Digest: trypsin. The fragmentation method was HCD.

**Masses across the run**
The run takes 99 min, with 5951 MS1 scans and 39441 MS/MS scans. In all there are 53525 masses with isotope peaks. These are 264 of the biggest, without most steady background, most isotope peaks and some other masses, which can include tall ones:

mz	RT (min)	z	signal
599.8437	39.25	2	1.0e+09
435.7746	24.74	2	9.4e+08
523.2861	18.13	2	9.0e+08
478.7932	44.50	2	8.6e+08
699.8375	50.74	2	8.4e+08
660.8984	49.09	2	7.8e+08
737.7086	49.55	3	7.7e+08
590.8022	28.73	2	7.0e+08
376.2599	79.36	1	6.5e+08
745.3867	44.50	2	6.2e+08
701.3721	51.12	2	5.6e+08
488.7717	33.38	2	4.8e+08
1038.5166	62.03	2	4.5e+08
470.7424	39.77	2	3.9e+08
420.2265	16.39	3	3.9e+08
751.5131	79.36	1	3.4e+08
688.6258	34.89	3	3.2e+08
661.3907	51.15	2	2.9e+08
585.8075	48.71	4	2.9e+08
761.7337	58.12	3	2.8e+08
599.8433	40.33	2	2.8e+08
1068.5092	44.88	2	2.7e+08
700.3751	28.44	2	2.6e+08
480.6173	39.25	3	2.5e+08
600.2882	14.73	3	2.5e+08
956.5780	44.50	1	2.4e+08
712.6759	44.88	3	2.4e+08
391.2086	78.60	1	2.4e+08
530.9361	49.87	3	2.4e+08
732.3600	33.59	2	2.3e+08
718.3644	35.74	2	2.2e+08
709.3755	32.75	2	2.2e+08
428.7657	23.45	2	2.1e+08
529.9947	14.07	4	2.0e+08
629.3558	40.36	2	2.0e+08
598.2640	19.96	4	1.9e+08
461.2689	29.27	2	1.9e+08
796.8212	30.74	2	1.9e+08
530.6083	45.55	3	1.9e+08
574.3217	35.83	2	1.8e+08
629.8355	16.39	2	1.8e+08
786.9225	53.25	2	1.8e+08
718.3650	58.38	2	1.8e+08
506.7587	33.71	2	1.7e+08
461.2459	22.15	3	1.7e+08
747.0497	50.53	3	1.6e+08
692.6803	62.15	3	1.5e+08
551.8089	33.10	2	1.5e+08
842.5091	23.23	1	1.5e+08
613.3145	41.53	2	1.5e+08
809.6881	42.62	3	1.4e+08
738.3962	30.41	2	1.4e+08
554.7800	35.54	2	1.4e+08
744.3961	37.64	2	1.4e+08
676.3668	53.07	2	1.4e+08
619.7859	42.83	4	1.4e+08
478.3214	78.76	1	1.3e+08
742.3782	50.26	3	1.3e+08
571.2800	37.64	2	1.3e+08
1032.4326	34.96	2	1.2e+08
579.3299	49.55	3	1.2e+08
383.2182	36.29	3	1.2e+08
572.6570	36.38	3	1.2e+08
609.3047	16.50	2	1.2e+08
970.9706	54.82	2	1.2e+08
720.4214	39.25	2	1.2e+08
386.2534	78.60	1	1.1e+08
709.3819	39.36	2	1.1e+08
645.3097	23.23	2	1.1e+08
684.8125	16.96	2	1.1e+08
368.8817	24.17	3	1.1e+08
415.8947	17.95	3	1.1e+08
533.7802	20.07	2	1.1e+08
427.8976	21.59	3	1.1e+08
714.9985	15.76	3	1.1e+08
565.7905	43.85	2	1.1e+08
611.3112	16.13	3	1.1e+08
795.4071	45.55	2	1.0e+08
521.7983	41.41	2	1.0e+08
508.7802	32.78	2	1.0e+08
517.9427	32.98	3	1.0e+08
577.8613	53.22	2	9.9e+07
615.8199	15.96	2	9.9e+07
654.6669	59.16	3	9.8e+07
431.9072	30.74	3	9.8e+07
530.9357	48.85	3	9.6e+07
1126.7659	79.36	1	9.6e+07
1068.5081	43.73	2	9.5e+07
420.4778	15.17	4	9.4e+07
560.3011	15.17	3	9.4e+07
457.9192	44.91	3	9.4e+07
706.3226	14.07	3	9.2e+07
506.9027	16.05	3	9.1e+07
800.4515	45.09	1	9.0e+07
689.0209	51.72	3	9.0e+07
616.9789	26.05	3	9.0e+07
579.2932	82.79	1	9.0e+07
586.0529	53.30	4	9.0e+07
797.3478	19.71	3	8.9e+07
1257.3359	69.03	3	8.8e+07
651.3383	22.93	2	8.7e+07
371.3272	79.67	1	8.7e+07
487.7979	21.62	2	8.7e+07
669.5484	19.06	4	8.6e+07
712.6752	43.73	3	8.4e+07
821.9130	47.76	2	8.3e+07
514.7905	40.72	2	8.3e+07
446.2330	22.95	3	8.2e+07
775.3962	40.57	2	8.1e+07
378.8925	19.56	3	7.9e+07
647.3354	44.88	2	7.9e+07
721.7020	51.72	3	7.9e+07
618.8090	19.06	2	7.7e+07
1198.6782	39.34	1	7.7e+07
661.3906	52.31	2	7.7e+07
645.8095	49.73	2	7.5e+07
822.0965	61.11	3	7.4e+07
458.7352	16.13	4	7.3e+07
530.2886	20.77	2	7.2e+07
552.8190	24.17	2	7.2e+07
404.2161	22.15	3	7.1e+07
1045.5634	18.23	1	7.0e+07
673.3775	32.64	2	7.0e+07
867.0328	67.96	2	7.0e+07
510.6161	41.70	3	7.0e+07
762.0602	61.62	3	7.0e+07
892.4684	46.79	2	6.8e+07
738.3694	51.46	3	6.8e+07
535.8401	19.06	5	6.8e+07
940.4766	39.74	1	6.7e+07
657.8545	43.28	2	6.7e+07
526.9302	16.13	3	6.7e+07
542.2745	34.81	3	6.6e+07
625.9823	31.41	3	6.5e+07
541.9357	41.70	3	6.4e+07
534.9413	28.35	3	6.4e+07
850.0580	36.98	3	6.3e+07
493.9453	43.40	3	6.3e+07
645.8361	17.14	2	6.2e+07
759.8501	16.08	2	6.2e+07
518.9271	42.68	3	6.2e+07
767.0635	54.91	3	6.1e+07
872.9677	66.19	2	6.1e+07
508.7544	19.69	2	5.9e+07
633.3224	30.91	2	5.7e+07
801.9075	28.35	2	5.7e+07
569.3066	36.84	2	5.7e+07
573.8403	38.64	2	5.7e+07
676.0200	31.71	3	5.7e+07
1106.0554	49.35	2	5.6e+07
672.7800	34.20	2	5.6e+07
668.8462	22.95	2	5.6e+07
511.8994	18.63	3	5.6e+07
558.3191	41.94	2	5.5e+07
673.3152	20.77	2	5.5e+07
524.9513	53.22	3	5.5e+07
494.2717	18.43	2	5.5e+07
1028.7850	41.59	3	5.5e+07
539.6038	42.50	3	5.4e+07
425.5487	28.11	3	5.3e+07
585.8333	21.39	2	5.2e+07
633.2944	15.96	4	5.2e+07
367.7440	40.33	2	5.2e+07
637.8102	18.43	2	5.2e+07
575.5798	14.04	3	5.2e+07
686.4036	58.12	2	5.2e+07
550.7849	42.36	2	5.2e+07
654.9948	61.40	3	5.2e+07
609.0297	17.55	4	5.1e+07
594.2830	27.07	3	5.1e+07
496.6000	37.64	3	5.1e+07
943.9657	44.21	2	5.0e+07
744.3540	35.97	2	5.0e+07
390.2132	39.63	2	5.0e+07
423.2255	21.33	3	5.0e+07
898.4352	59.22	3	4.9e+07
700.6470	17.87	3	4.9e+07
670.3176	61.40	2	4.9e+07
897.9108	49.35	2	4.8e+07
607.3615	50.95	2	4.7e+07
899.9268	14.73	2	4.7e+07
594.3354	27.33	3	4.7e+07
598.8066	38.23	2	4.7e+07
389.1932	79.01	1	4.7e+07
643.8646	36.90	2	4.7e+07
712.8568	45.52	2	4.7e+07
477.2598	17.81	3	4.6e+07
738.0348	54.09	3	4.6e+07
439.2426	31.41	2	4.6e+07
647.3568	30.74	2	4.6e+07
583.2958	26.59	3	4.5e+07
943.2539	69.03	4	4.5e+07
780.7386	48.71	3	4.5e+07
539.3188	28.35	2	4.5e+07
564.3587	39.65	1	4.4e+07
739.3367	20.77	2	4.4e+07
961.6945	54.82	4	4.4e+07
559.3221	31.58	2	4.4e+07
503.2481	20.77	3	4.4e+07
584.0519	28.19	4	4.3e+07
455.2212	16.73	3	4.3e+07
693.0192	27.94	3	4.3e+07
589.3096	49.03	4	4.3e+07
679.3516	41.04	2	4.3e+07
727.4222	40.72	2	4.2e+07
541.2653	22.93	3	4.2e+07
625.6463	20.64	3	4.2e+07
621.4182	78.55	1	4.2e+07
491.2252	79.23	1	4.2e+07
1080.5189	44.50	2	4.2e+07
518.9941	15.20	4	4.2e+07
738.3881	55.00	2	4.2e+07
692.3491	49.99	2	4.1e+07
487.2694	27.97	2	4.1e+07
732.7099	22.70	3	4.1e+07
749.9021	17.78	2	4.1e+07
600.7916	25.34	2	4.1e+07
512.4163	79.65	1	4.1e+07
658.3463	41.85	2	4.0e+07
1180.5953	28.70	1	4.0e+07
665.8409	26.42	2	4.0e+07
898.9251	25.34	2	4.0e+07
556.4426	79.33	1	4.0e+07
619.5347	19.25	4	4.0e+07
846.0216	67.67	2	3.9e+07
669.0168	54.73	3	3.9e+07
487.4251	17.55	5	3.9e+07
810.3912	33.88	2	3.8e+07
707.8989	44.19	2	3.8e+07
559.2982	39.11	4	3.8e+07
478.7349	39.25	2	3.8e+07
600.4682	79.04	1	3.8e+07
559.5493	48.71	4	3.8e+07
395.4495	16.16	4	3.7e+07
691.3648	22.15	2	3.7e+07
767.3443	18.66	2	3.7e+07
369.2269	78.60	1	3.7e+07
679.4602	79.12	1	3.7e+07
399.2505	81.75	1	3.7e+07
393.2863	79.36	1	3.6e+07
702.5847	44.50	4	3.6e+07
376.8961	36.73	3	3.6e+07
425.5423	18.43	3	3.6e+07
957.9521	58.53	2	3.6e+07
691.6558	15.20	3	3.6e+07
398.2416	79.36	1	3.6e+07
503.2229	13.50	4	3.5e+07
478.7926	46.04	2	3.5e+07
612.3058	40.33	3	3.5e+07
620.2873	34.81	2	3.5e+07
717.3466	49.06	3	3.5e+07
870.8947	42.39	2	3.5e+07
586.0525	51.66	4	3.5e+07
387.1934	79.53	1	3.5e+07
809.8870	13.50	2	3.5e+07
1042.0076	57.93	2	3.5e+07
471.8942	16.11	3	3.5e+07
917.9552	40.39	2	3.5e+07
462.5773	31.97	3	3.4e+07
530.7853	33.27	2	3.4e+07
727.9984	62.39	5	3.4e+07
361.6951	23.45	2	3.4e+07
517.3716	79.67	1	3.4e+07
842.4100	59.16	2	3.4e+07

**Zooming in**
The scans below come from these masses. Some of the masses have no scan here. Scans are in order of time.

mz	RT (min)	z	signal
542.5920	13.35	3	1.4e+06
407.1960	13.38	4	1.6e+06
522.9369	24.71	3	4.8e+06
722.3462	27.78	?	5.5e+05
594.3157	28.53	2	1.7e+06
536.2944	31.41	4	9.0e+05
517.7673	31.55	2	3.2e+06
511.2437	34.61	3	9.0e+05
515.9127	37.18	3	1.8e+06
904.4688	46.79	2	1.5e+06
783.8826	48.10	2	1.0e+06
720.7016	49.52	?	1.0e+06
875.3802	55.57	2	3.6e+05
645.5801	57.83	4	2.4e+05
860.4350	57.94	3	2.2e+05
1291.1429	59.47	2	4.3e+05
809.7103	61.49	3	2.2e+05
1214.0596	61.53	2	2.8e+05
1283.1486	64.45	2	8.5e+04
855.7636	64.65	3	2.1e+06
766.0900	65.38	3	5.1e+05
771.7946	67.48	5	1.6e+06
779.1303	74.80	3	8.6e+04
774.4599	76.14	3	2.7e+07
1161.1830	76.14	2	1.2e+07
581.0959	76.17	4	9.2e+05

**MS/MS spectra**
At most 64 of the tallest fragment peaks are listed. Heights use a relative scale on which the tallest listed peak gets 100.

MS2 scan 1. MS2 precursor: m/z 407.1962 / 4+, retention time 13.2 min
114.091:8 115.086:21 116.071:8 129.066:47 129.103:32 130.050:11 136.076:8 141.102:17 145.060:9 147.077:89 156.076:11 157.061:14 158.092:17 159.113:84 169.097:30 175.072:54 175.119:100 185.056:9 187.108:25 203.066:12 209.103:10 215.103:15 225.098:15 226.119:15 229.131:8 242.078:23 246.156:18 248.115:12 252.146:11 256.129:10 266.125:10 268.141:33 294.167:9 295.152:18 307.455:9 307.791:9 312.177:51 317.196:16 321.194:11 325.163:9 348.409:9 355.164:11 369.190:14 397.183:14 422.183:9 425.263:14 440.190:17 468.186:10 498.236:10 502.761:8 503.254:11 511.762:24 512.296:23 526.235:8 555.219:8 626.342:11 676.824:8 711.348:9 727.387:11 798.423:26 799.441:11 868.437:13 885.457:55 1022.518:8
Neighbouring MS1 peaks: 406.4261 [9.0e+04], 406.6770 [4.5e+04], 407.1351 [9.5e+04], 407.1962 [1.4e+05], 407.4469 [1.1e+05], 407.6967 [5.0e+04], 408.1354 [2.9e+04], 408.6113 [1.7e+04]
Peak annotations: 175.12 -> y1 +R | 312.18 -> y2 +H | 425.26 -> y3 +L | 512.30 -> y4 +S | 626.34 -> y5 +N | 727.39 -> y6 +T | 798.42 -> y7 +A | 885.46 -> y8 +S | 1022.52 -> y9 +H | 511.76 -> y9^2 | 676.82 -> y13^2 | 175.07 -> b2 +SS | 158.09 -> y1-NH3 | 294.17 -> y2-H2O | 295.15 -> y2-NH3 | 868.44 -> y8-NH3 | 502.76 -> y9-H2O^2 | 157.06 -> b2-H2O | 256.13 -> b3-H2O | 147.08 -> a2 | 129.07 -> int. GA | 145.06 -> int. SG | 159.11 -> int. SV-CO | 169.10 -> int. SV-H2O | 185.06 -> int. DS-H2O | 187.11 -> int. SV | 203.07 -> int. DS | 209.10 -> int. AH | 215.10 -> int. VD | 225.10 -> int. HS | 266.13 -> int. GAH | 397.18 -> int. HSAT
Proposed peptide: SSVDSGAHSATNSLHR
Certainty: near certain

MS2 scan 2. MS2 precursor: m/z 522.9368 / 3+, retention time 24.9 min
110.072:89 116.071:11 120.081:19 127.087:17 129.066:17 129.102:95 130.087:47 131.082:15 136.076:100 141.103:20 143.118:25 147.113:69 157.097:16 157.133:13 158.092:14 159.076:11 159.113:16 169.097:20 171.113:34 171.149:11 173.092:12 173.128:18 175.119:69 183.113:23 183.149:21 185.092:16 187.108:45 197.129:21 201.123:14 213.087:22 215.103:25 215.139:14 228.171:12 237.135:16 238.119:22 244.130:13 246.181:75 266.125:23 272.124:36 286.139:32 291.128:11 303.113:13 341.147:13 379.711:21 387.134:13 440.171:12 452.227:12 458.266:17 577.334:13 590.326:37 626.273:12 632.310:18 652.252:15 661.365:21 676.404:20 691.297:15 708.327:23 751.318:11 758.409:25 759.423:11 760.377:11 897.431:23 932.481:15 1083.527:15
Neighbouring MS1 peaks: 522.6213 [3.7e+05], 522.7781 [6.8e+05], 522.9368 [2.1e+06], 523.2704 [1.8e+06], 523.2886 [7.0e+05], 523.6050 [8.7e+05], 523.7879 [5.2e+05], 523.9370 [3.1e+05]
Peak annotations: 147.11 -> y1 +K | 246.18 -> y2 +V | 458.27 -> y4 +PD | 632.31 -> y5 +C[+71.0371] | 760.38 -> y6 +Q | 897.43 -> y7 +H | 1083.53 -> y9 +SV | 171.11 -> b2 +LG | 286.14 -> b3 +D | 129.10 -> y1-H2O | 130.09 -> y1-NH3 | 228.17 -> y2-H2O | 143.12 -> a2 | 272.12 -> int. GDV | 387.13 -> int. C[+71.0371]PD | 440.17 -> int. HQC[+71.0371] | 452.23 -> int. SVHQ | 110.07 -> immonium H
Proposed peptide: LGDVVSVHQC[+71.0371]PDVK
Certainty: very likely

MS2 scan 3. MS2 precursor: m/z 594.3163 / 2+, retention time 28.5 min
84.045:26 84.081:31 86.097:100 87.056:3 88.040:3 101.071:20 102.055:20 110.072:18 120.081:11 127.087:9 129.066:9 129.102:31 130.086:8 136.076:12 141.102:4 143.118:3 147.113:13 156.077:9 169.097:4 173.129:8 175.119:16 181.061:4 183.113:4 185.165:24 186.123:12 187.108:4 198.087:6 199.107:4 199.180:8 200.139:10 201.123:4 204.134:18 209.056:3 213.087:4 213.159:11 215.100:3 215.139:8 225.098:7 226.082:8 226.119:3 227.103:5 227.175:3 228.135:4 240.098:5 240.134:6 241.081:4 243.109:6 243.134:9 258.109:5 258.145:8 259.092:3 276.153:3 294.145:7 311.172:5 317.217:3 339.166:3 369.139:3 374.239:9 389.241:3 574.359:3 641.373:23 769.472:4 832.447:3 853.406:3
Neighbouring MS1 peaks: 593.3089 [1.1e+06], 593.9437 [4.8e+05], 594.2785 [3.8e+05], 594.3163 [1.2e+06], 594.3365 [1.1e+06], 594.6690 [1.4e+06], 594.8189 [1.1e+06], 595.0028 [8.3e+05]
Peak annotations: 147.11 -> y1 +K | 204.13 -> y2 +G | 317.22 -> y3 +I | 374.24 -> y4 +G | 574.36 -> y6 +TV | 832.45 -> y8 +EE | 243.11 -> b2 +QN | 129.10 -> y1-H2O | 130.09 -> y1-NH3 | 186.12 -> y2-H2O | 187.11 -> y2-NH3 | 225.10 -> b2-H2O | 226.08 -> b2-NH3 | 339.17 -> b3-NH3 | 853.41 -> b8-H2O | 101.07 -> a1 | 228.14 -> int. GIG | 240.13 -> int. TVG-H2O | 258.15 -> int. TVG | 84.05 -> immonium E-H2O | 84.08 -> immonium K-NH3 | 86.10 -> immonium L/I | 87.06 -> immonium N | 102.06 -> immonium E
Proposed peptide: QNIEETVGIGK
Certainty: near certain

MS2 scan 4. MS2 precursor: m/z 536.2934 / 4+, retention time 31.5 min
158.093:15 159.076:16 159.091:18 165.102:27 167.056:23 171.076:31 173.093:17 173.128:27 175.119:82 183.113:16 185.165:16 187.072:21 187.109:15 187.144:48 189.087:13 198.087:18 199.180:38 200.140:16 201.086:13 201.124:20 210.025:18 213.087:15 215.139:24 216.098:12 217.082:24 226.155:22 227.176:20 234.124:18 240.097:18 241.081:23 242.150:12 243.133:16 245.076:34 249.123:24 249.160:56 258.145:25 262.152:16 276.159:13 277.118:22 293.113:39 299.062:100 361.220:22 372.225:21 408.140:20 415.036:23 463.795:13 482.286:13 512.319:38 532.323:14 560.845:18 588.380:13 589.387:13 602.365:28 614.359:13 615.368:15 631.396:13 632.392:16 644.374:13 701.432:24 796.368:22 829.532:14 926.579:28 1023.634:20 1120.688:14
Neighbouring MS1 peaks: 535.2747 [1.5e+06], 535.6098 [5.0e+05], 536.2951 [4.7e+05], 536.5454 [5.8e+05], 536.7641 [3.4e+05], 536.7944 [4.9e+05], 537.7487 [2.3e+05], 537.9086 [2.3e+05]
Peak annotations: 175.12 -> y1 +R | 262.15 -> y2 +S | 361.22 -> y3 +V | 602.37 -> y5 +IQ | 701.43 -> y6 +V | 829.53 -> y7 +K | 926.58 -> y8 +P | 463.80 -> y8^2 | 1023.63 -> y9 +P | 512.32 -> y9^2 | 1120.69 -> y10 +P | 560.85 -> y10^2 | 217.08 -> b2 +TD | 158.09 -> y1-NH3 | 189.09 -> a2
Proposed peptide: TDGENTLKYPPPKVIQVSR
Certainty: near certain

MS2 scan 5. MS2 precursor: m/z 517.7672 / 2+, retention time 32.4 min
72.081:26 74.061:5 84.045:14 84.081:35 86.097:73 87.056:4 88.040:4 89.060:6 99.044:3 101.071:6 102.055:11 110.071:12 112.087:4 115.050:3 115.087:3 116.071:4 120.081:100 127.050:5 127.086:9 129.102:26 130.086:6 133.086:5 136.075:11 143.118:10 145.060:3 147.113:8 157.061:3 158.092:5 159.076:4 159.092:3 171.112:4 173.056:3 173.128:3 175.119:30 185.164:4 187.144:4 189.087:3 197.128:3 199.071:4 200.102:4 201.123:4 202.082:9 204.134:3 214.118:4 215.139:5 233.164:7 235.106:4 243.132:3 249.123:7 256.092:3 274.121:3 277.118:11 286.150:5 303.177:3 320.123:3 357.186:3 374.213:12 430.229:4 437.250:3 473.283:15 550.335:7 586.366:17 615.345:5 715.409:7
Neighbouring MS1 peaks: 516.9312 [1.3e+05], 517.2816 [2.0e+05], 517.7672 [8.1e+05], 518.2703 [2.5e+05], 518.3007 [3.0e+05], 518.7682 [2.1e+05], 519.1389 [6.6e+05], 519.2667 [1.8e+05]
Peak annotations: 175.12 -> y1 +R | 303.18 -> y2 +Q | 374.21 -> y3 +A | 473.28 -> y4 +V | 586.37 -> y5 +L | 715.41 -> y6 +E | 173.06 -> b2 +GD | 320.12 -> b3 +F | 158.09 -> y1-NH3 | 286.15 -> y2-NH3 | 357.19 -> y3-NH3 | 145.06 -> a2 | 143.12 -> int. VA-CO | 171.11 -> int. VA | 200.10 -> int. AQ | 215.14 -> int. EL-CO | 243.13 -> int. EL | 249.12 -> int. FE-CO | 277.12 -> int. FE | 72.08 -> immonium V | 84.05 -> immonium E-H2O | 86.10 -> immonium L/I | 88.04 -> immonium D | 101.07 -> immonium Q | 102.06 -> immonium E | 112.09 -> immonium R-NH3 | 120.08 -> immonium F
Proposed peptide: GDFELVAQR
Certainty: near certain

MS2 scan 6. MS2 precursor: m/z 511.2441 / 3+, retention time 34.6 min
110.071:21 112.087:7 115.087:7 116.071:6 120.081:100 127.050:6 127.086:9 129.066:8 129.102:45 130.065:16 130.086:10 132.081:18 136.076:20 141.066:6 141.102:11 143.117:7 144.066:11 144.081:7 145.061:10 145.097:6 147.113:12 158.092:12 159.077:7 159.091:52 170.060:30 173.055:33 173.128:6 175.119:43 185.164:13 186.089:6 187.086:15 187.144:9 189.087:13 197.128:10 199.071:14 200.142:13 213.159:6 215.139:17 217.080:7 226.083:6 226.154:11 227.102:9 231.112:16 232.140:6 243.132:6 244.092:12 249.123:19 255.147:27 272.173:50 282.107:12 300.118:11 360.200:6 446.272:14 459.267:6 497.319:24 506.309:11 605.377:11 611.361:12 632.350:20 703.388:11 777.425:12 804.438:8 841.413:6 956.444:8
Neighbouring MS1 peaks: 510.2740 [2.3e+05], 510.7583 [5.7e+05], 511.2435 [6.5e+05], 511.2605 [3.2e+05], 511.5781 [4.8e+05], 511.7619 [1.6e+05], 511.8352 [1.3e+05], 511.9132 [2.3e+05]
Peak annotations: 175.12 -> y1 +R | 272.17 -> y2 +P | 497.32 -> y4 +PK | 611.36 -> y5 +N | 841.41 -> y7 +DD | 956.44 -> y8 +D | 158.09 -> y1-NH3 | 255.15 -> y2-NH3 | 112.09 -> immonium R-NH3 | 120.08 -> immonium F | 159.09 -> immonium W
Proposed peptide: WIEFDDDNPKPR
Certainty: near certain

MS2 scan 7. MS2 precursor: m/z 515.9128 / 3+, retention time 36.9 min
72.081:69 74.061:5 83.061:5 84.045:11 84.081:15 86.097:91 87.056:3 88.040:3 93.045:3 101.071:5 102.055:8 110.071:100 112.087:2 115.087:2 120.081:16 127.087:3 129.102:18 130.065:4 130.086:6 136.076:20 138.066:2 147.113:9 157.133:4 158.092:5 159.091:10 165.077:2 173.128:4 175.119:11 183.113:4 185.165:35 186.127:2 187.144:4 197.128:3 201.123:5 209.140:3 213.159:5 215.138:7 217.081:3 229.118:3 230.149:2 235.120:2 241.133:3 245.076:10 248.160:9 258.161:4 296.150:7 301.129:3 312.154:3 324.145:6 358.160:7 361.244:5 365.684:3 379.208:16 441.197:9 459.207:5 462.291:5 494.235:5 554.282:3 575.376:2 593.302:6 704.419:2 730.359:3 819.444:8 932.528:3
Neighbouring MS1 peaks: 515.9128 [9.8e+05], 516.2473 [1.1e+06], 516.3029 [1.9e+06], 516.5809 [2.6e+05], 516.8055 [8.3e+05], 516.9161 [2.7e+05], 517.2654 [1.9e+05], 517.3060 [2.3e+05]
Peak annotations: 175.12 -> y1 +R | 379.21 -> y3 +GF | 494.24 -> y4 +D | 593.30 -> y5 +V | 730.36 -> y6 +H | 365.68 -> y6^2 | 324.15 -> b2 +HW | 158.09 -> y1-NH3 | 296.15 -> a2 | 173.13 -> int. VT-CO | 183.11 -> int. VT-H2O | 201.12 -> int. VT | 301.13 -> int. YH | 72.08 -> immonium V | 74.06 -> immonium T | 84.05 -> immonium E-H2O | 88.04 -> immonium D | 102.06 -> immonium E | 110.07 -> immonium H | 112.09 -> immonium R-NH3 | 120.08 -> immonium F | 136.08 -> immonium Y | 159.09 -> immonium W
Proposed peptide: HWVTEYHVDGFR
Certainty: near certain
Looks chimeric with: VLDELTLTK/2 at m/z 516.30, with 147.11 -> y1 | 213.16 -> b2 | 248.16 -> y2 | 361.24 -> y3 | 462.29 -> y4 | 575.38 -> y5 | 704.42 -> y6 | 819.44 -> y7 | 932.53 -> y8

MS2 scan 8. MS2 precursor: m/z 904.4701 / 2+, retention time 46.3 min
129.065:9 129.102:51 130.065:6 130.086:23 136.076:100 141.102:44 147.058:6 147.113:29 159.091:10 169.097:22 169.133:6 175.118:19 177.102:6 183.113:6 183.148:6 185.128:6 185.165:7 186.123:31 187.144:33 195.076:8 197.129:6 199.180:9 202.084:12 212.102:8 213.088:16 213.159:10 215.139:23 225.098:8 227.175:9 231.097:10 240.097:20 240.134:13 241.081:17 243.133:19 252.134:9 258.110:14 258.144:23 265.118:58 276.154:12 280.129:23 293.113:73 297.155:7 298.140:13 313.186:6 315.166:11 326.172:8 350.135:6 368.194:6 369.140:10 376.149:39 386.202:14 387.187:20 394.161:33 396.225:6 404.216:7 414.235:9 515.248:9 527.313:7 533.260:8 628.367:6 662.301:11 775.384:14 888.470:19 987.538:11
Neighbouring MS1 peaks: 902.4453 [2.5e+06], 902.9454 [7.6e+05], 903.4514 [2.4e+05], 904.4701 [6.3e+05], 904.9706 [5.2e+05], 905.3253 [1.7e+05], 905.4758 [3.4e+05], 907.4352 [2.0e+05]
Peak annotations: 147.11 -> y1 +K | 276.15 -> y2 +E | 404.22 -> y3 +Q | 533.26 -> y4 +E | 662.30 -> y5 +E | 775.38 -> y6 +L | 888.47 -> y7 +L | 987.54 -> y8 +V | 293.11 -> b2 +YE | 394.16 -> b3 +T | 129.10 -> y1-H2O | 130.09 -> y1-NH3 | 258.14 -> y2-H2O | 386.20 -> y3-H2O | 387.19 -> y3-NH3 | 515.25 -> y4-H2O | 376.15 -> b3-H2O | 265.12 -> a2 | 185.17 -> int. VL-CO | 187.14 -> int. TI-CO | 197.13 -> int. TI-H2O | 199.18 -> int. LL-CO | 213.09 -> int. ET-H2O | 213.16 -> int. VL | 215.14 -> int. TI | 227.18 -> int. LL | 231.10 -> int. ET | 240.10 -> int. EQ-H2O | 243.13 -> int. IE | 258.11 -> int. EQ | 297.16 -> int. EK[+57.0215]-H2O | 315.17 -> int. EK[+57.0215] | 396.23 -> int. EK[+57.0215]V-H2O | 414.24 -> int. EK[+57.0215]V | 136.08 -> immonium Y
Proposed peptide: YETIEK[+57.0215]VLLEEQEK
Certainty: likely
Runners-up: YETIE[+57.0215]KVLLEEQEK [long shot]

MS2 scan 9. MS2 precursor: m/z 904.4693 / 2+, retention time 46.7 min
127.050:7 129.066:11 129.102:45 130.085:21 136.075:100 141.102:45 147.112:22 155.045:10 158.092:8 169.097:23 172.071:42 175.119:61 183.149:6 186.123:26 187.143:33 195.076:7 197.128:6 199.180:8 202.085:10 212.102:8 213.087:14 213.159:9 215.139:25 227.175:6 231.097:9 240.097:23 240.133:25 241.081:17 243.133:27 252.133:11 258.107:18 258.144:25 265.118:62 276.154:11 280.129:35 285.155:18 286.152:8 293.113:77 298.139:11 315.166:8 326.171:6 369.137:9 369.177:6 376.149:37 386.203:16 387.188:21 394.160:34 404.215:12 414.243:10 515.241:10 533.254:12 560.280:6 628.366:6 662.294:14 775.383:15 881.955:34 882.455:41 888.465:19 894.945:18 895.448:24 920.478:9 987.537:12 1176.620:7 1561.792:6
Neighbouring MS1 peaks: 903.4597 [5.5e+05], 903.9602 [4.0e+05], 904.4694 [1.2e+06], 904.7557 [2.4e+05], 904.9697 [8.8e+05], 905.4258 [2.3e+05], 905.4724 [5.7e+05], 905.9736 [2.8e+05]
Peak annotations: 147.11 -> y1 +K | 276.15 -> y2 +E | 404.22 -> y3 +Q | 533.25 -> y4 +E | 662.29 -> y5 +E | 775.38 -> y6 +L | 888.47 -> y7 +L | 987.54 -> y8 +V | 293.11 -> b2 +YE | 394.16 -> b3 +T | 920.48 -> b7 | 129.10 -> y1-H2O | 130.09 -> y1-NH3 | 258.14 -> y2-H2O | 386.20 -> y3-H2O | 387.19 -> y3-NH3 | 515.24 -> y4-H2O | 376.15 -> b3-H2O | 265.12 -> a2 | 895.45 -> parent-H2O^2 | 187.14 -> int. TI-CO | 197.13 -> int. TI-H2O | 199.18 -> int. LL-CO | 213.09 -> int. ET-H2O | 213.16 -> int. VL | 215.14 -> int. TI | 227.18 -> int. LL | 231.10 -> int. ET | 240.10 -> int. EQ-H2O | 243.13 -> int. IE | 258.11 -> int. EQ | 315.17 -> int. EK[+57.0215] | 136.08 -> immonium Y
Proposed peptide: YETIEK[+57.0215]VLLEEQEK
Certainty: likely
Runners-up: YETIE[+57.0215]KVLLEEQEK [long shot]

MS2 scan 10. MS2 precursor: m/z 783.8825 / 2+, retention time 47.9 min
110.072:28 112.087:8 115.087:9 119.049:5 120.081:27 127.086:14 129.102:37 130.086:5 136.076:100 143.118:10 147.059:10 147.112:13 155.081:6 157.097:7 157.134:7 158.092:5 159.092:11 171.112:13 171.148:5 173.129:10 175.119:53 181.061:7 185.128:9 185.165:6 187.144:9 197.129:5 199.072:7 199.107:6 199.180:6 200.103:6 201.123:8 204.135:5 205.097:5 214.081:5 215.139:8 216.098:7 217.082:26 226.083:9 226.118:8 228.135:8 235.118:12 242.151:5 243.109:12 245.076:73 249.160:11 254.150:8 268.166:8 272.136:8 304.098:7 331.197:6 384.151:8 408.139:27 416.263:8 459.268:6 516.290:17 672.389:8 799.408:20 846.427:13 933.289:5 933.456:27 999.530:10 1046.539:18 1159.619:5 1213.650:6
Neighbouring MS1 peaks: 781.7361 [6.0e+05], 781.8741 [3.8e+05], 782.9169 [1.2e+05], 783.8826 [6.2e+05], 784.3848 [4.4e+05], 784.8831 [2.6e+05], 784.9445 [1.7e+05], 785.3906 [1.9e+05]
Peak annotations: 175.12 -> y1 +R | 459.27 -> y4 +GLN | 516.29 -> y5 +G | 846.43 -> y8 +C[+71.0371]GV | 933.46 -> y9 +S | 1046.54 -> y10 +L | 1159.62 -> y11 +I | 245.08 -> b2 +DE | 408.14 -> b3 +Y | 158.09 -> y1-NH3 | 272.14 -> y2-NH3 | 217.08 -> a2 | 129.10 -> int. GV-CO | 143.12 -> int. GL-CO | 157.10 -> int. GV | 171.11 -> int. GL | 173.13 -> int. LS-CO | 201.12 -> int. LS | 228.14 -> int. LN | 112.09 -> immonium R-NH3 | 136.08 -> immonium Y
Proposed peptide: DEYILSC[+71.0371]GVGGLNR
Certainty: likely

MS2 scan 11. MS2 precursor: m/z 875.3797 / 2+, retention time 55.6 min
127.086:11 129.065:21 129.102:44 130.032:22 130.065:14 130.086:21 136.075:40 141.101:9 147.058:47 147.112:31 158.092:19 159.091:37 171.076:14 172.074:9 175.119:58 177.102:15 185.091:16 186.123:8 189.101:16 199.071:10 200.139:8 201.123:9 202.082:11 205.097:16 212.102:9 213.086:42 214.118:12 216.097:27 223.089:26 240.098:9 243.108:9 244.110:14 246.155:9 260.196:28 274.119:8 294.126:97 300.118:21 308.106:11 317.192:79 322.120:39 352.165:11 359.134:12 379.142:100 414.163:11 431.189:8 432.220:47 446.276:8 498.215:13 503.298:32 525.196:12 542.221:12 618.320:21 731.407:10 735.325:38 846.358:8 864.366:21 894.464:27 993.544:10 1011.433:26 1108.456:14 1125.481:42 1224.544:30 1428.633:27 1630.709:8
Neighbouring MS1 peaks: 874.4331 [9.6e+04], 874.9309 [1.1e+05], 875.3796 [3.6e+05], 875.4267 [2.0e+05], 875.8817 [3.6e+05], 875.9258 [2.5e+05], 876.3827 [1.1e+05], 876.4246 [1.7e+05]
Peak annotations: 175.12 -> y1 +R | 246.16 -> y2 +A | 317.19 -> y3 +A | 432.22 -> y4 +D | 735.33 -> y7 +STD | 864.37 -> y8 +E | 1011.43 -> y9 +F | 1125.48 -> y10 +N | 1224.54 -> y11 +V | 1428.63 -> y13 +GF | 322.12 -> b2 +C[+71.0371]F | 379.14 -> b3 +G | 158.09 -> y1-NH3 | 846.36 -> y8-H2O | 1108.46 -> y10-NH3 | 147.06 -> a1 | 294.13 -> a2 | 177.10 -> int. FG-CO | 186.12 -> int. VN-CO | 205.10 -> int. FG | 214.12 -> int. VN | 352.17 -> int. FGF
Proposed peptide: C[+71.0371]FGFVNFESTDDAAR
Certainty: likely

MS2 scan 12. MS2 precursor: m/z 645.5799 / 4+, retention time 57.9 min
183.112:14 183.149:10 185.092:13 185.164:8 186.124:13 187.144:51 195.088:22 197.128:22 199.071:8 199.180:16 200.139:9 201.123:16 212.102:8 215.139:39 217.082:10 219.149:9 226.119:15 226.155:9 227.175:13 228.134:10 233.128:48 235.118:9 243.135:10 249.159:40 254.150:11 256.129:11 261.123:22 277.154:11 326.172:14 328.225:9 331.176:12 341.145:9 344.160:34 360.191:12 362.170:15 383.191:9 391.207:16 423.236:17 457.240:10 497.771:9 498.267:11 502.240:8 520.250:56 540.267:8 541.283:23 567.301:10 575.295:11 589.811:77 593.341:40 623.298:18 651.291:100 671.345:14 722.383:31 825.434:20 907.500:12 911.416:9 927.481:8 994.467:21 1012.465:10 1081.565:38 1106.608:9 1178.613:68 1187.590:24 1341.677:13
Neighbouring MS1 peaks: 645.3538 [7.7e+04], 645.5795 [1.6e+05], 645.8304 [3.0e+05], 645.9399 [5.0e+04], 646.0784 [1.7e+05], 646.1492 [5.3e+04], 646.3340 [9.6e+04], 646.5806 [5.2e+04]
Peak annotations: 423.24 -> y3 +TFR | 593.34 -> y5 +GL | 722.38 -> y6 +E | 907.50 -> y7 +K[+57.0215] | 497.77 -> y8^2 +S | 1081.57 -> y9 +S | 541.28 -> y9^2 | 1178.61 -> y10 +P | 589.81 -> y10^2 | 1341.68 -> y11 +Y | 671.35 -> y11^2 | 195.09 -> b2 +HG | 391.21 -> b4 +PV | 520.25 -> b5 +E | 651.29 -> b6 +M | 911.42 -> b8 +PY | 1012.47 -> b9 +T | 502.24 -> b5-H2O | 623.30 -> a6 | 185.09 -> int. PS | 187.14 -> int. TL-CO | 197.13 -> int. PV | 199.18 -> int. LL-CO | 215.14 -> int. TL | 227.18 -> int. LL | 233.13 -> int. PY-CO | 249.16 -> int. LY-CO | 254.15 -> int. GPV | 261.12 -> int. PY | 277.15 -> int. LY | 326.17 -> int. PVE | 328.23 -> int. TLL | 344.16 -> int. PYT-H2O | 360.19 -> int. SSK[+57.0215] | 362.17 -> int. PYT | 383.19 -> int. GPVE | 457.24 -> int. PSSK[+57.0215]
Proposed peptide: HGPVEMPYTLLYPSSK[+57.0215]EGLTFR
Certainty: very likely

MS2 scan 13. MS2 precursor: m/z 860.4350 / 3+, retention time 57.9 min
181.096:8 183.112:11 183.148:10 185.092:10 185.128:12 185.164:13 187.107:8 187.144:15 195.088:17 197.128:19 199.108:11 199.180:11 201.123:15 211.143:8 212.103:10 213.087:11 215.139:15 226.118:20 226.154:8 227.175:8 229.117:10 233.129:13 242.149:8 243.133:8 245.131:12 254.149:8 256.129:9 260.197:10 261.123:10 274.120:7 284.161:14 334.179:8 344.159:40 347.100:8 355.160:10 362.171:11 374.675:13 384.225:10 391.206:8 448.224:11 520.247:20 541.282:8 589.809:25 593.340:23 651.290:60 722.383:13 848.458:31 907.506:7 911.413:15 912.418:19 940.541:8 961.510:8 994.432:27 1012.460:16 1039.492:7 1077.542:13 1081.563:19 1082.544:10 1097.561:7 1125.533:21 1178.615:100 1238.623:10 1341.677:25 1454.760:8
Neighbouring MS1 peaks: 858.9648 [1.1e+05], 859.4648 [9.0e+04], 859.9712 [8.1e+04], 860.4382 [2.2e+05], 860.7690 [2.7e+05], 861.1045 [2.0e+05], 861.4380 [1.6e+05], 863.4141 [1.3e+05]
The same neutral mass as scan 12, in a different charge state and at about the same time. Recurring here: scan 12's y5, y6, y7, y9, y9^2, y10, y10^2 and y11.
Peak annotations: 593.34 -> y5 | 722.38 -> y6 +E | 907.51 -> y7 +K[+57.0215] | 1081.56 -> y9 +SS | 541.28 -> y9^2 | 1178.62 -> y10 +P | 589.81 -> y10^2 | 1341.68 -> y11 +Y | 1454.76 -> y12 +L | 195.09 -> b2 +HG | 391.21 -> b4 +PV | 520.25 -> b5 +E | 651.29 -> b6 +M | 374.68 -> b7^2 +P | 911.41 -> b8 +Y | 1012.46 -> b9 +T | 1125.53 -> b10 +L | 1238.62 -> b11 +L | 185.09 -> int. PS | 187.14 -> int. TL-CO | 197.13 -> int. PV | 199.18 -> int. LL-CO | 201.12 -> int. VE-CO | 215.14 -> int. TL | 227.18 -> int. LL | 229.12 -> int. VE | 233.13 -> int. PY-CO | 254.15 -> int. GPV | 261.12 -> int. PY | 344.16 -> int. PYT-H2O | 362.17 -> int. PYT
Proposed peptide: HGPVEMPYTLLYPSSK[+57.0215]EGLTFR
Certainty: likely

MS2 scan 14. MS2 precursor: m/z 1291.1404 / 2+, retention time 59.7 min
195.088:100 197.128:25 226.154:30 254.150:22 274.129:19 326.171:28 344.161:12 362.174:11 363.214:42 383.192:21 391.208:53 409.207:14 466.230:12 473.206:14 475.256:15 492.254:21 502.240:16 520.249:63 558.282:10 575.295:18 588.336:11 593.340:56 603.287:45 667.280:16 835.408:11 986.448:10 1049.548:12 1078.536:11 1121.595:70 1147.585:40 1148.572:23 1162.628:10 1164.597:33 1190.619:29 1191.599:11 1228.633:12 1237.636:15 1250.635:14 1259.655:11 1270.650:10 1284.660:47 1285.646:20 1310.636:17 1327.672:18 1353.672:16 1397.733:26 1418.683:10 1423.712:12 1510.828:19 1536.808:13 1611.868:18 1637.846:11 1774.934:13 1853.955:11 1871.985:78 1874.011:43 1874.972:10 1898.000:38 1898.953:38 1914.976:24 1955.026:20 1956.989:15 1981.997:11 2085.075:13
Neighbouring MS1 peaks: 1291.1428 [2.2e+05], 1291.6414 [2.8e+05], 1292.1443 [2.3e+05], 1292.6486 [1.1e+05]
Peak annotations: none
Proposed peptide: no peptide assigned

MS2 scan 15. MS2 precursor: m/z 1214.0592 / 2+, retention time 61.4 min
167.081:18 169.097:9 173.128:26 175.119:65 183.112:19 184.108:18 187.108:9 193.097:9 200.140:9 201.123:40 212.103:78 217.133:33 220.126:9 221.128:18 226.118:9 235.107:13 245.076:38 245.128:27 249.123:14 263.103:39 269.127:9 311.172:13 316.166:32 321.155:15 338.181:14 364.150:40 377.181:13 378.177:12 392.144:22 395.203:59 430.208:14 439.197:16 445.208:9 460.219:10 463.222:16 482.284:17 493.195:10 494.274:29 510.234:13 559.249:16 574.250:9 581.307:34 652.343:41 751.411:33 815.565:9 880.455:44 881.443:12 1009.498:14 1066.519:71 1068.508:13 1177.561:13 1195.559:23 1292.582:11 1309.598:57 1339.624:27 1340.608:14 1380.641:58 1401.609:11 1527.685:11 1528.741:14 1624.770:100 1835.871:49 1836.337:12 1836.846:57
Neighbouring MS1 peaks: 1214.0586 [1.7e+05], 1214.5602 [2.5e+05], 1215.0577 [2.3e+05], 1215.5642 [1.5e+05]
Peak annotations: 175.12 -> y1 +R | 338.18 -> y2 +Y | 395.20 -> y3 +G | 494.27 -> y4 +V | 581.31 -> y5 +S | 652.34 -> y6 +A | 751.41 -> y7 +V | 880.46 -> y8 +E | 1009.50 -> y9 +E | 1066.52 -> y10 +G | 1195.56 -> y11 +E | 1309.60 -> y12 +N | 1380.64 -> y13 +A | 1527.69 -> y14 +F | 1624.77 -> y15 +P | 1835.87 -> y17 +PN | 201.12 -> b2 +VT | 463.22 -> b4 +FD | 321.16 -> y2-NH3 | 378.18 -> y3-NH3 | 1177.56 -> y11-H2O | 1292.58 -> y12-NH3 | 183.11 -> b2-H2O | 445.21 -> b4-H2O | 574.25 -> b5-H2O | 1401.61 -> b13-NH3 | 173.13 -> a2 | 169.10 -> int. SV-H2O | 184.11 -> int. PN-CO | 187.11 -> int. SV | 212.10 -> int. PN | 217.13 -> int. PF-CO | 221.13 -> int. TF-CO | 235.11 -> int. FD-CO | 245.08 -> int. DE | 245.13 -> int. PF | 249.12 -> int. TF | 263.10 -> int. FD | 316.17 -> int. PFA | 364.15 -> int. TFD | 392.14 -> int. FDE | 430.21 -> int. NPFA | 493.20 -> int. TFDE | 559.25 -> int. PFANE
Proposed peptide: VTFDEPNPFANEGEEVASVGYR
Certainty: near certain

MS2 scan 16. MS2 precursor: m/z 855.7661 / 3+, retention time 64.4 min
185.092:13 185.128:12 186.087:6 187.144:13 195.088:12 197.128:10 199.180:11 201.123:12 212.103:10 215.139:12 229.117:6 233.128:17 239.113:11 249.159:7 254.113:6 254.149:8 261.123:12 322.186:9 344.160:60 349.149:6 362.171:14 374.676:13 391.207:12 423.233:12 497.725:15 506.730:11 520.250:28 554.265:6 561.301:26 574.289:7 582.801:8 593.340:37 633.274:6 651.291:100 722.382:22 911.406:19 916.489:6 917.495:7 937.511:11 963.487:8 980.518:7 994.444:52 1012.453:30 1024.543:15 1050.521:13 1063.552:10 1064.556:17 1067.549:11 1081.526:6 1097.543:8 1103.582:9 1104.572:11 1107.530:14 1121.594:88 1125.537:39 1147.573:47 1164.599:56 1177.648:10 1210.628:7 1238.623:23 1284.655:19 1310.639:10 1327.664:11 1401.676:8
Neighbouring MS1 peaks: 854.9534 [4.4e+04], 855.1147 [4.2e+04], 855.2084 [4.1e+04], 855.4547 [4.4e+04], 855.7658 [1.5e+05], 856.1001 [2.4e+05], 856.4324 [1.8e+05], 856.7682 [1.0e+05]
Relative to scan 12, the neutral mass is about 14.01 Da lighter. Recurring here: that scan's b4, b5, b6, b8, b9, y3, y5 and y6. Shifted by that mass, divided by the ion's charge: scan 12's y9 to 1067.55, y10 to 1164.60, y10^2 to 582.80, y11 to 1327.66.
Peak annotations: 322.19 -> y2 +FR | 423.23 -> y3 +T | 593.34 -> y5 +GL | 722.38 -> y6 +E | 980.52 -> y8 +SK[+43.0058] | 1067.55 -> y9 +S | 1164.60 -> y10 +P | 582.80 -> y10^2 | 1327.66 -> y11 +Y | 195.09 -> b2 +HG | 391.21 -> b4 +PV | 520.25 -> b5 +E | 651.29 -> b6 +M | 374.68 -> b7^2 +P | 911.41 -> b8 +Y | 1012.45 -> b9 +T | 506.73 -> b9^2 | 1125.54 -> b10 +L | 1238.62 -> b11 +L | 1401.68 -> b12 +Y | 963.49 -> y8-NH3 | 1050.52 -> y9-NH3 | 1147.57 -> y10-NH3 | 574.29 -> y10-NH3^2 | 1310.64 -> y11-NH3 | 633.27 -> b6-H2O | 994.44 -> b9-H2O | 497.73 -> b9-H2O^2 | 1107.53 -> b10-H2O | 554.27 -> b10-H2O^2 | 1097.54 -> a10 | 1210.63 -> a11 | 185.09 -> int. PS | 187.14 -> int. TL-CO | 197.13 -> int. PV | 201.12 -> int. VE-CO | 215.14 -> int. TL | 229.12 -> int. VE | 233.13 -> int. PY-CO | 254.15 -> int. GPV | 261.12 -> int. PY | 344.16 -> int. PYT-H2O | 362.17 -> int. PYT
Proposed peptide: HGPVEMPYTLLYPSSK[+43.0058]EGLTFR
Certainty: very likely

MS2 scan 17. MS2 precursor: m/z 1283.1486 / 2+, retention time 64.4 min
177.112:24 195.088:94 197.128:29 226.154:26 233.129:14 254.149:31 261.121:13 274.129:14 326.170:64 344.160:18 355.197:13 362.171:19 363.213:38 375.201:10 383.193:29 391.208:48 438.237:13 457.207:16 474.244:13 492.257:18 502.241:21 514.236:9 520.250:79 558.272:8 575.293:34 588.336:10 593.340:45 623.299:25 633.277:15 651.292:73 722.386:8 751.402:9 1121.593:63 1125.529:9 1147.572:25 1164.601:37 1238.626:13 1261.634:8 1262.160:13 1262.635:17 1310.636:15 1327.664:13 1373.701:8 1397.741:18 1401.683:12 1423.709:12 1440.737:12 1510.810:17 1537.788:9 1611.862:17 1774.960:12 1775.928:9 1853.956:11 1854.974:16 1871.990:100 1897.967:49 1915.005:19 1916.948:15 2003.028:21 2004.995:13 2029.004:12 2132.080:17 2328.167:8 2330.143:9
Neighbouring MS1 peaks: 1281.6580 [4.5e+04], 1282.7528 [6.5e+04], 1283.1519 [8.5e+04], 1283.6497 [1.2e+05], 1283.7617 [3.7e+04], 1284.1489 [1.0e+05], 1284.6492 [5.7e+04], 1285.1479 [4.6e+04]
Peak annotations: 593.34 -> y5 | 722.39 -> y6 +E | 1164.60 -> y10 | 1327.66 -> y11 +Y | 1440.74 -> y12 +L | 1915.01 -> y16 | 195.09 -> b2 +HG | 391.21 -> b4 +PV | 520.25 -> b5 +E | 651.29 -> b6 +M | 1125.53 -> b10 | 1238.63 -> b11 +L | 1401.68 -> b12 +Y | 1147.57 -> y10-NH3 | 1310.64 -> y11-NH3 | 1423.71 -> y12-NH3 | 1897.97 -> y16-NH3 | 2029.00 -> y17-NH3 | 274.13 -> b3-H2O | 502.24 -> b5-H2O | 633.28 -> b6-H2O | 363.21 -> a4 | 492.26 -> a5 | 623.30 -> a6 | 197.13 -> int. PV | 233.13 -> int. PY-CO | 254.15 -> int. GPV | 261.12 -> int. PY | 326.17 -> int. PVE | 344.16 -> int. PYT-H2O | 362.17 -> int. PYT | 383.19 -> int. GPVE | 588.34 -> int. PYTLL | 751.40 -> int. PYTLLY
Proposed peptide: HGPVEMPYTLLYPSSK[+43.0058]EGLTFR
Certainty: long shot

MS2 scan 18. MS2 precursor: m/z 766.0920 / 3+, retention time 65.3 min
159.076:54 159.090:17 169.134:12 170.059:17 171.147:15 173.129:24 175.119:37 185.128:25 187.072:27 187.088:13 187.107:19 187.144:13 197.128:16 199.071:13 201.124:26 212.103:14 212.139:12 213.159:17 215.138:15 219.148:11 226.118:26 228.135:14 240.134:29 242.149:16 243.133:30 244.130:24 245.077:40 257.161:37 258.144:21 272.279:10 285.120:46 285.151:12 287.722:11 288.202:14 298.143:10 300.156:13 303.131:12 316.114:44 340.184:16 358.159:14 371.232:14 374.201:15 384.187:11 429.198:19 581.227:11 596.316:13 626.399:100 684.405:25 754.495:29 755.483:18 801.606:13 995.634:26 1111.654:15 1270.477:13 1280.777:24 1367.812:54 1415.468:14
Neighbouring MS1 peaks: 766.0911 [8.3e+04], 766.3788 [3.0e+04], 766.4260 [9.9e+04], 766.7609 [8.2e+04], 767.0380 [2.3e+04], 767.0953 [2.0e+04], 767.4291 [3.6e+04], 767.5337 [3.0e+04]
Peak annotations: 175.12 -> y1 +R | 288.20 -> y2 +I | 626.40 -> y5 +PQI | 754.50 -> y6 +K | 995.63 -> y8 +QL | 1280.78 -> y11 +GID | 1367.81 -> y12 +S | 684.41 -> y12^2 | 159.08 -> b2 +SA | 303.13 -> b4 +SG | 285.12 -> b4-H2O | 384.19 -> b5-H2O | 226.12 -> int. SGV-H2O | 228.14 -> int. GVA | 240.13 -> int. SGI-H2O | 244.13 -> int. SGV | 258.14 -> int. SGI | 316.11 -> int. ADE | 358.16 -> int. DEL | 429.20 -> int. ADEL
Proposed peptide: SASGVADELVSGIDQLKPQIIR
Certainty: very likely

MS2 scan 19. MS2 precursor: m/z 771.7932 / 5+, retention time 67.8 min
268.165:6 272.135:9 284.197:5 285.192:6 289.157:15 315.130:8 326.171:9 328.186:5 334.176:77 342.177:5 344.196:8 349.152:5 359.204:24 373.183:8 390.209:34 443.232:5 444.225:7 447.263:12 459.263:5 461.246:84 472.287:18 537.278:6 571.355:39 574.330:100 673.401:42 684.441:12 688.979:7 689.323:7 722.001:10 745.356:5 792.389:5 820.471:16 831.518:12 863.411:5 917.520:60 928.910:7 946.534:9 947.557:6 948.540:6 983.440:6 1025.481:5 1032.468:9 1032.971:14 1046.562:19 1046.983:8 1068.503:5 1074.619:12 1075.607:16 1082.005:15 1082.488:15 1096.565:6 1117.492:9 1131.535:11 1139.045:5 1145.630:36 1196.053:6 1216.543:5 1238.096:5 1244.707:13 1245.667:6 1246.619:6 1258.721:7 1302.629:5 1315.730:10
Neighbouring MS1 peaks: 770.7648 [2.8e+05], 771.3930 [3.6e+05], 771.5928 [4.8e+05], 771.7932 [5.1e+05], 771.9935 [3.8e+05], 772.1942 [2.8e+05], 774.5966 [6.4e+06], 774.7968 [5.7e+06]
Peak annotations: 390.21 -> y3 +TNR | 461.25 -> y4 +A | 574.33 -> y5 +I | 673.40 -> y6 +V | 820.47 -> y7 +F | 917.52 -> y8 +P | 459.26 -> y8^2 | 1046.56 -> y9 +E | 1145.63 -> y10 +V | 1244.71 -> y11 +V | 1315.73 -> y12 +A | 334.18 -> b3 +AYV | 447.26 -> b4 +I | 272.14 -> y2-NH3 | 373.18 -> y3-NH3 | 443.23 -> y4-H2O | 284.20 -> int. VIA | 326.17 -> int. VEP | 328.19 -> int. VVE | 344.20 -> int. PFV
Proposed peptide: AYVIVNDSC[+57.0215]YHQLVSHWLNTHAVVEPFVIATNR as its M+2 isotope
Certainty: likely
Runners-up: AYVIVNDSC[+57.0215]YHQLVSHWLN[+0.9840]THAVVEPFVIATNR as its M+1 isotope [long shot]

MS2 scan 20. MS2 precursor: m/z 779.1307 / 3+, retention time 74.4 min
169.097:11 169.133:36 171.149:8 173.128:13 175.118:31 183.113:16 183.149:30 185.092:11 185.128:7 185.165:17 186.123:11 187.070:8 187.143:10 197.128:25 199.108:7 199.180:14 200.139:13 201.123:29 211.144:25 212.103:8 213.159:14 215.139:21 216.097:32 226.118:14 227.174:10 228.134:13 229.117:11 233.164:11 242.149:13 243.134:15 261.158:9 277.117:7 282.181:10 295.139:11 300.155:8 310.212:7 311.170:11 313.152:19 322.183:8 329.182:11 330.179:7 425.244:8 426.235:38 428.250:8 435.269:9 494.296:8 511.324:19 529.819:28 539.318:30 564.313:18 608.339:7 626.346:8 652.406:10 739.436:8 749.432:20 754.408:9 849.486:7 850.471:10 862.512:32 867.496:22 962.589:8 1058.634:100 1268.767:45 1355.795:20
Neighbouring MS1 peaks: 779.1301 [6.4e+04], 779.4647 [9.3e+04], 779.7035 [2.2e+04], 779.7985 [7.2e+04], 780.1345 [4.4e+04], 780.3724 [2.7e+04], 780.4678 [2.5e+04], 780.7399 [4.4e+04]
Peak annotations: 175.12 -> y1 +R | 322.18 -> y2 +F | 435.27 -> y3 +I | 564.31 -> y4 +E | 749.43 -> y5 +K[+57.0215] | 862.51 -> y6 +L | 1058.63 -> y8 +PV | 529.82 -> y8^2 | 1268.77 -> y10 +PL | 1355.80 -> y11 +S | 211.14 -> b2 +LP | 426.24 -> b4 +TN | 539.32 -> b5 +I | 652.41 -> b6 +L | 739.44 -> b7 +S | 867.50 -> b8 +Q | 849.49 -> b8-H2O | 850.47 -> b8-NH3 | 183.15 -> a2 | 511.32 -> a5 | 169.13 -> int. PV-CO | 173.13 -> int. LS-CO | 183.11 -> int. LS-H2O | 185.09 -> int. SP | 185.17 -> int. VL-CO | 197.13 -> int. PV | 199.11 -> int. PT | 199.18 -> int. IL-CO | 200.14 -> int. NI-CO | 201.12 -> int. LS | 213.16 -> int. VL | 215.14 -> int. EI-CO | 216.10 -> int. TN | 227.17 -> int. IL | 228.13 -> int. NI | 233.16 -> int. IF-CO | 242.15 -> int. QI | 243.13 -> int. EI | 261.16 -> int. IF | 295.14 -> int. PTN-H2O | 310.21 -> int. LPV | 311.17 -> int. TNI-H2O | 313.15 -> int. PTN | 329.18 -> int. TNI | 428.25 -> int. LK[+57.0215]E | 626.35 -> int. PTNILS
Proposed peptide: LPTNILSQISPLPVLK[+57.0215]EIFR
Certainty: likely

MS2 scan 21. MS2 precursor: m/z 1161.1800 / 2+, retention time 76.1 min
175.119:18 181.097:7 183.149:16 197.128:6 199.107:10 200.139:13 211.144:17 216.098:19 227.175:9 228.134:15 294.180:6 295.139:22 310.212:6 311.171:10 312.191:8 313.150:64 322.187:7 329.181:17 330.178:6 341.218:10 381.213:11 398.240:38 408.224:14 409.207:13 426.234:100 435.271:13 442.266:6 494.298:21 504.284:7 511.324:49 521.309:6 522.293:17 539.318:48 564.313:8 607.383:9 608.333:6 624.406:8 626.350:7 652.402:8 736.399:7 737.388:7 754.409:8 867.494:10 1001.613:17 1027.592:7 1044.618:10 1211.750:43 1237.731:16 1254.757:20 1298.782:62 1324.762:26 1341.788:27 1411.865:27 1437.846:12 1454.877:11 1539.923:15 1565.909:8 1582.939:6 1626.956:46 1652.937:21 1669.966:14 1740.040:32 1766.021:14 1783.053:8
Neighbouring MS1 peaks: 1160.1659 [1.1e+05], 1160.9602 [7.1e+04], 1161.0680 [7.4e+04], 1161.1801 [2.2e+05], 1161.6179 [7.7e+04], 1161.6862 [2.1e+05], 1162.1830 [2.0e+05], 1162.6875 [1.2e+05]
Peak annotations: 175.12 -> y1 +R | 322.19 -> y2 +F | 435.27 -> y3 +I | 564.31 -> y4 +E | 1044.62 -> y8 | 1254.76 -> y10 +PL | 1341.79 -> y11 +S | 1454.88 -> y12 +I | 1582.94 -> y13 +Q | 1669.97 -> y14 +S | 1783.05 -> y15 +L | 211.14 -> b2 +LP | 312.19 -> b3 +T | 426.23 -> b4 +N | 539.32 -> b5 +I | 652.40 -> b6 +L | 867.49 -> b8 +SQ | 1027.59 -> y8-NH3 | 1237.73 -> y10-NH3 | 1324.76 -> y11-NH3 | 1437.85 -> y12-NH3 | 1565.91 -> y13-NH3 | 1652.94 -> y14-NH3 | 1766.02 -> y15-NH3 | 294.18 -> b3-H2O | 408.22 -> b4-H2O | 409.21 -> b4-NH3 | 521.31 -> b5-H2O | 522.29 -> b5-NH3 | 1740.04 -> b16-H2O | 183.15 -> a2 | 398.24 -> a4 | 511.32 -> a5 | 624.41 -> a6 | 181.10 -> int. PT-H2O | 197.13 -> int. PV | 199.11 -> int. PT | 200.14 -> int. NI-CO | 216.10 -> int. TN | 227.18 -> int. IL | 228.13 -> int. NI | 295.14 -> int. PTN-H2O | 310.21 -> int. LPV | 311.17 -> int. TNI-H2O | 313.15 -> int. PTN | 329.18 -> int. TNI | 341.22 -> int. NIL | 442.27 -> int. TNIL | 626.35 -> int. PTNILS
Proposed peptide: LPTNILSQISPLPVLK[+43.0058]EIFR
Certainty: very likely

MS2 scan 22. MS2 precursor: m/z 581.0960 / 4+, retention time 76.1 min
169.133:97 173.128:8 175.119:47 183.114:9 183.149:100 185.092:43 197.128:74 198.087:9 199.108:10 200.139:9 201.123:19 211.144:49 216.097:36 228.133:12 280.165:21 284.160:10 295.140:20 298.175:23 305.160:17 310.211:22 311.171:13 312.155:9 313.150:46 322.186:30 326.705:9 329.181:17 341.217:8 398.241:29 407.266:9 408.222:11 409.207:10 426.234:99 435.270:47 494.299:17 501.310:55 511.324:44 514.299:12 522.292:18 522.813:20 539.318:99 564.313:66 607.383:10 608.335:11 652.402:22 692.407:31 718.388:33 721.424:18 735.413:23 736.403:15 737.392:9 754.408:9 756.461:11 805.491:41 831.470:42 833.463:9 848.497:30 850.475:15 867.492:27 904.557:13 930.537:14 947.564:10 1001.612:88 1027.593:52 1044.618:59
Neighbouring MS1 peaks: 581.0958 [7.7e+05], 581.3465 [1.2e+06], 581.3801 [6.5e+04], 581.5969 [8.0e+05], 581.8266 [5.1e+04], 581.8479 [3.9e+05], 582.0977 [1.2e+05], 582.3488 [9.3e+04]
The same neutral mass as scan 21, at another charge and at about the same time. Shared peaks include scan 21's b5, b6, b8, y1, y2, y3, y4 and y8.
Peak annotations: 175.12 -> y1 +R | 322.19 -> y2 +F | 435.27 -> y3 +I | 564.31 -> y4 +E | 735.41 -> y5 +K[+43.0058] | 848.50 -> y6 +L | 947.56 -> y7 +V | 1044.62 -> y8 +P | 522.81 -> y8^2 | 211.14 -> b2 +LP | 426.23 -> b4 +TN | 539.32 -> b5 +I | 652.40 -> b6 +L | 867.49 -> b8 +SQ | 305.16 -> y2-NH3 | 718.39 -> y5-NH3 | 831.47 -> y6-NH3 | 930.54 -> y7-NH3 | 1027.59 -> y8-NH3 | 514.30 -> y8-NH3^2 | 408.22 -> b4-H2O | 409.21 -> b4-NH3 | 522.29 -> b5-NH3 | 721.42 -> b7-H2O | 183.15 -> a2 | 398.24 -> a4 | 511.32 -> a5 | 169.13 -> int. PV-CO | 173.13 -> int. LS-CO | 183.11 -> int. LS-H2O | 185.09 -> int. SP | 197.13 -> int. PV | 198.09 -> int. TN-H2O | 199.11 -> int. PT | 200.14 -> int. NI-CO | 201.12 -> int. LS | 216.10 -> int. TN | 228.13 -> int. NI | 280.17 -> int. ISP-H2O | 295.14 -> int. PTN-H2O | 298.18 -> int. ISP | 310.21 -> int. LPV | 311.17 -> int. TNI-H2O | 313.15 -> int. PTN | 329.18 -> int. TNI | 341.22 -> int. NIL | 407.27 -> int. PLPV
Proposed peptide: LPTNILSQISPLPVLK[+43.0058]EIFR
Certainty: very likely

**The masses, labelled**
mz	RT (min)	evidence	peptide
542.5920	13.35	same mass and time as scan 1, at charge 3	SSVDSGAHSATNSLHR
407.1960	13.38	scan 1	SSVDSGAHSATNSLHR
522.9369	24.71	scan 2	LGDVVSVHQC[+71.0371]PDVK
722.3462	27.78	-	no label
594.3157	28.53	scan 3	QNIEETVGIGK
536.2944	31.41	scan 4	TDGENTLKYPPPKVIQVSR
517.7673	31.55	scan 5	GDFELVAQR
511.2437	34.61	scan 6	WIEFDDDNPKPR
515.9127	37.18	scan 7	HWVTEYHVDGFR
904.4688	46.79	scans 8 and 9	YETIEK[+57.0215]VLLEEQEK (uncertain)
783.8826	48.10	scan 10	DEYILSC[+71.0371]GVGGLNR (uncertain)
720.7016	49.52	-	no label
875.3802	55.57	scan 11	C[+71.0371]FGFVNFESTDDAAR (uncertain)
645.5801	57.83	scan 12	HGPVEMPYTLLYPSSK[+57.0215]EGLTFR
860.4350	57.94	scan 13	HGPVEMPYTLLYPSSK[+57.0215]EGLTFR (uncertain)
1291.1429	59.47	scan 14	no label
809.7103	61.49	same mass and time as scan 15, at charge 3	VTFDEPNPFANEGEEVASVGYR
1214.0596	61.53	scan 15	VTFDEPNPFANEGEEVASVGYR
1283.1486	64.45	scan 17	HGPVEMPYTLLYPSSK[+43.0058]EGLTFR (only a guess)
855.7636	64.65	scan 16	HGPVEMPYTLLYPSSK[+43.0058]EGLTFR
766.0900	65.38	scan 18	SASGVADELVSGIDQLKPQIIR
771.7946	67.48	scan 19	AYVIVNDSC[+57.0215]YHQLVSHWLNTHAVVEPFVIATNR as its M+2 isotope (uncertain)
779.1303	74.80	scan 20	LPTNILSQISPLPVLK[+57.0215]EIFR (uncertain)
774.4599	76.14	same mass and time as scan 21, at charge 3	LPTNILSQISPLPVLK[+43.0058]EIFR
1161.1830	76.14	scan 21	LPTNILSQISPLPVLK[+43.0058]EIFR
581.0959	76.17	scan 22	LPTNILSQISPLPVLK[+43.0058]EIFR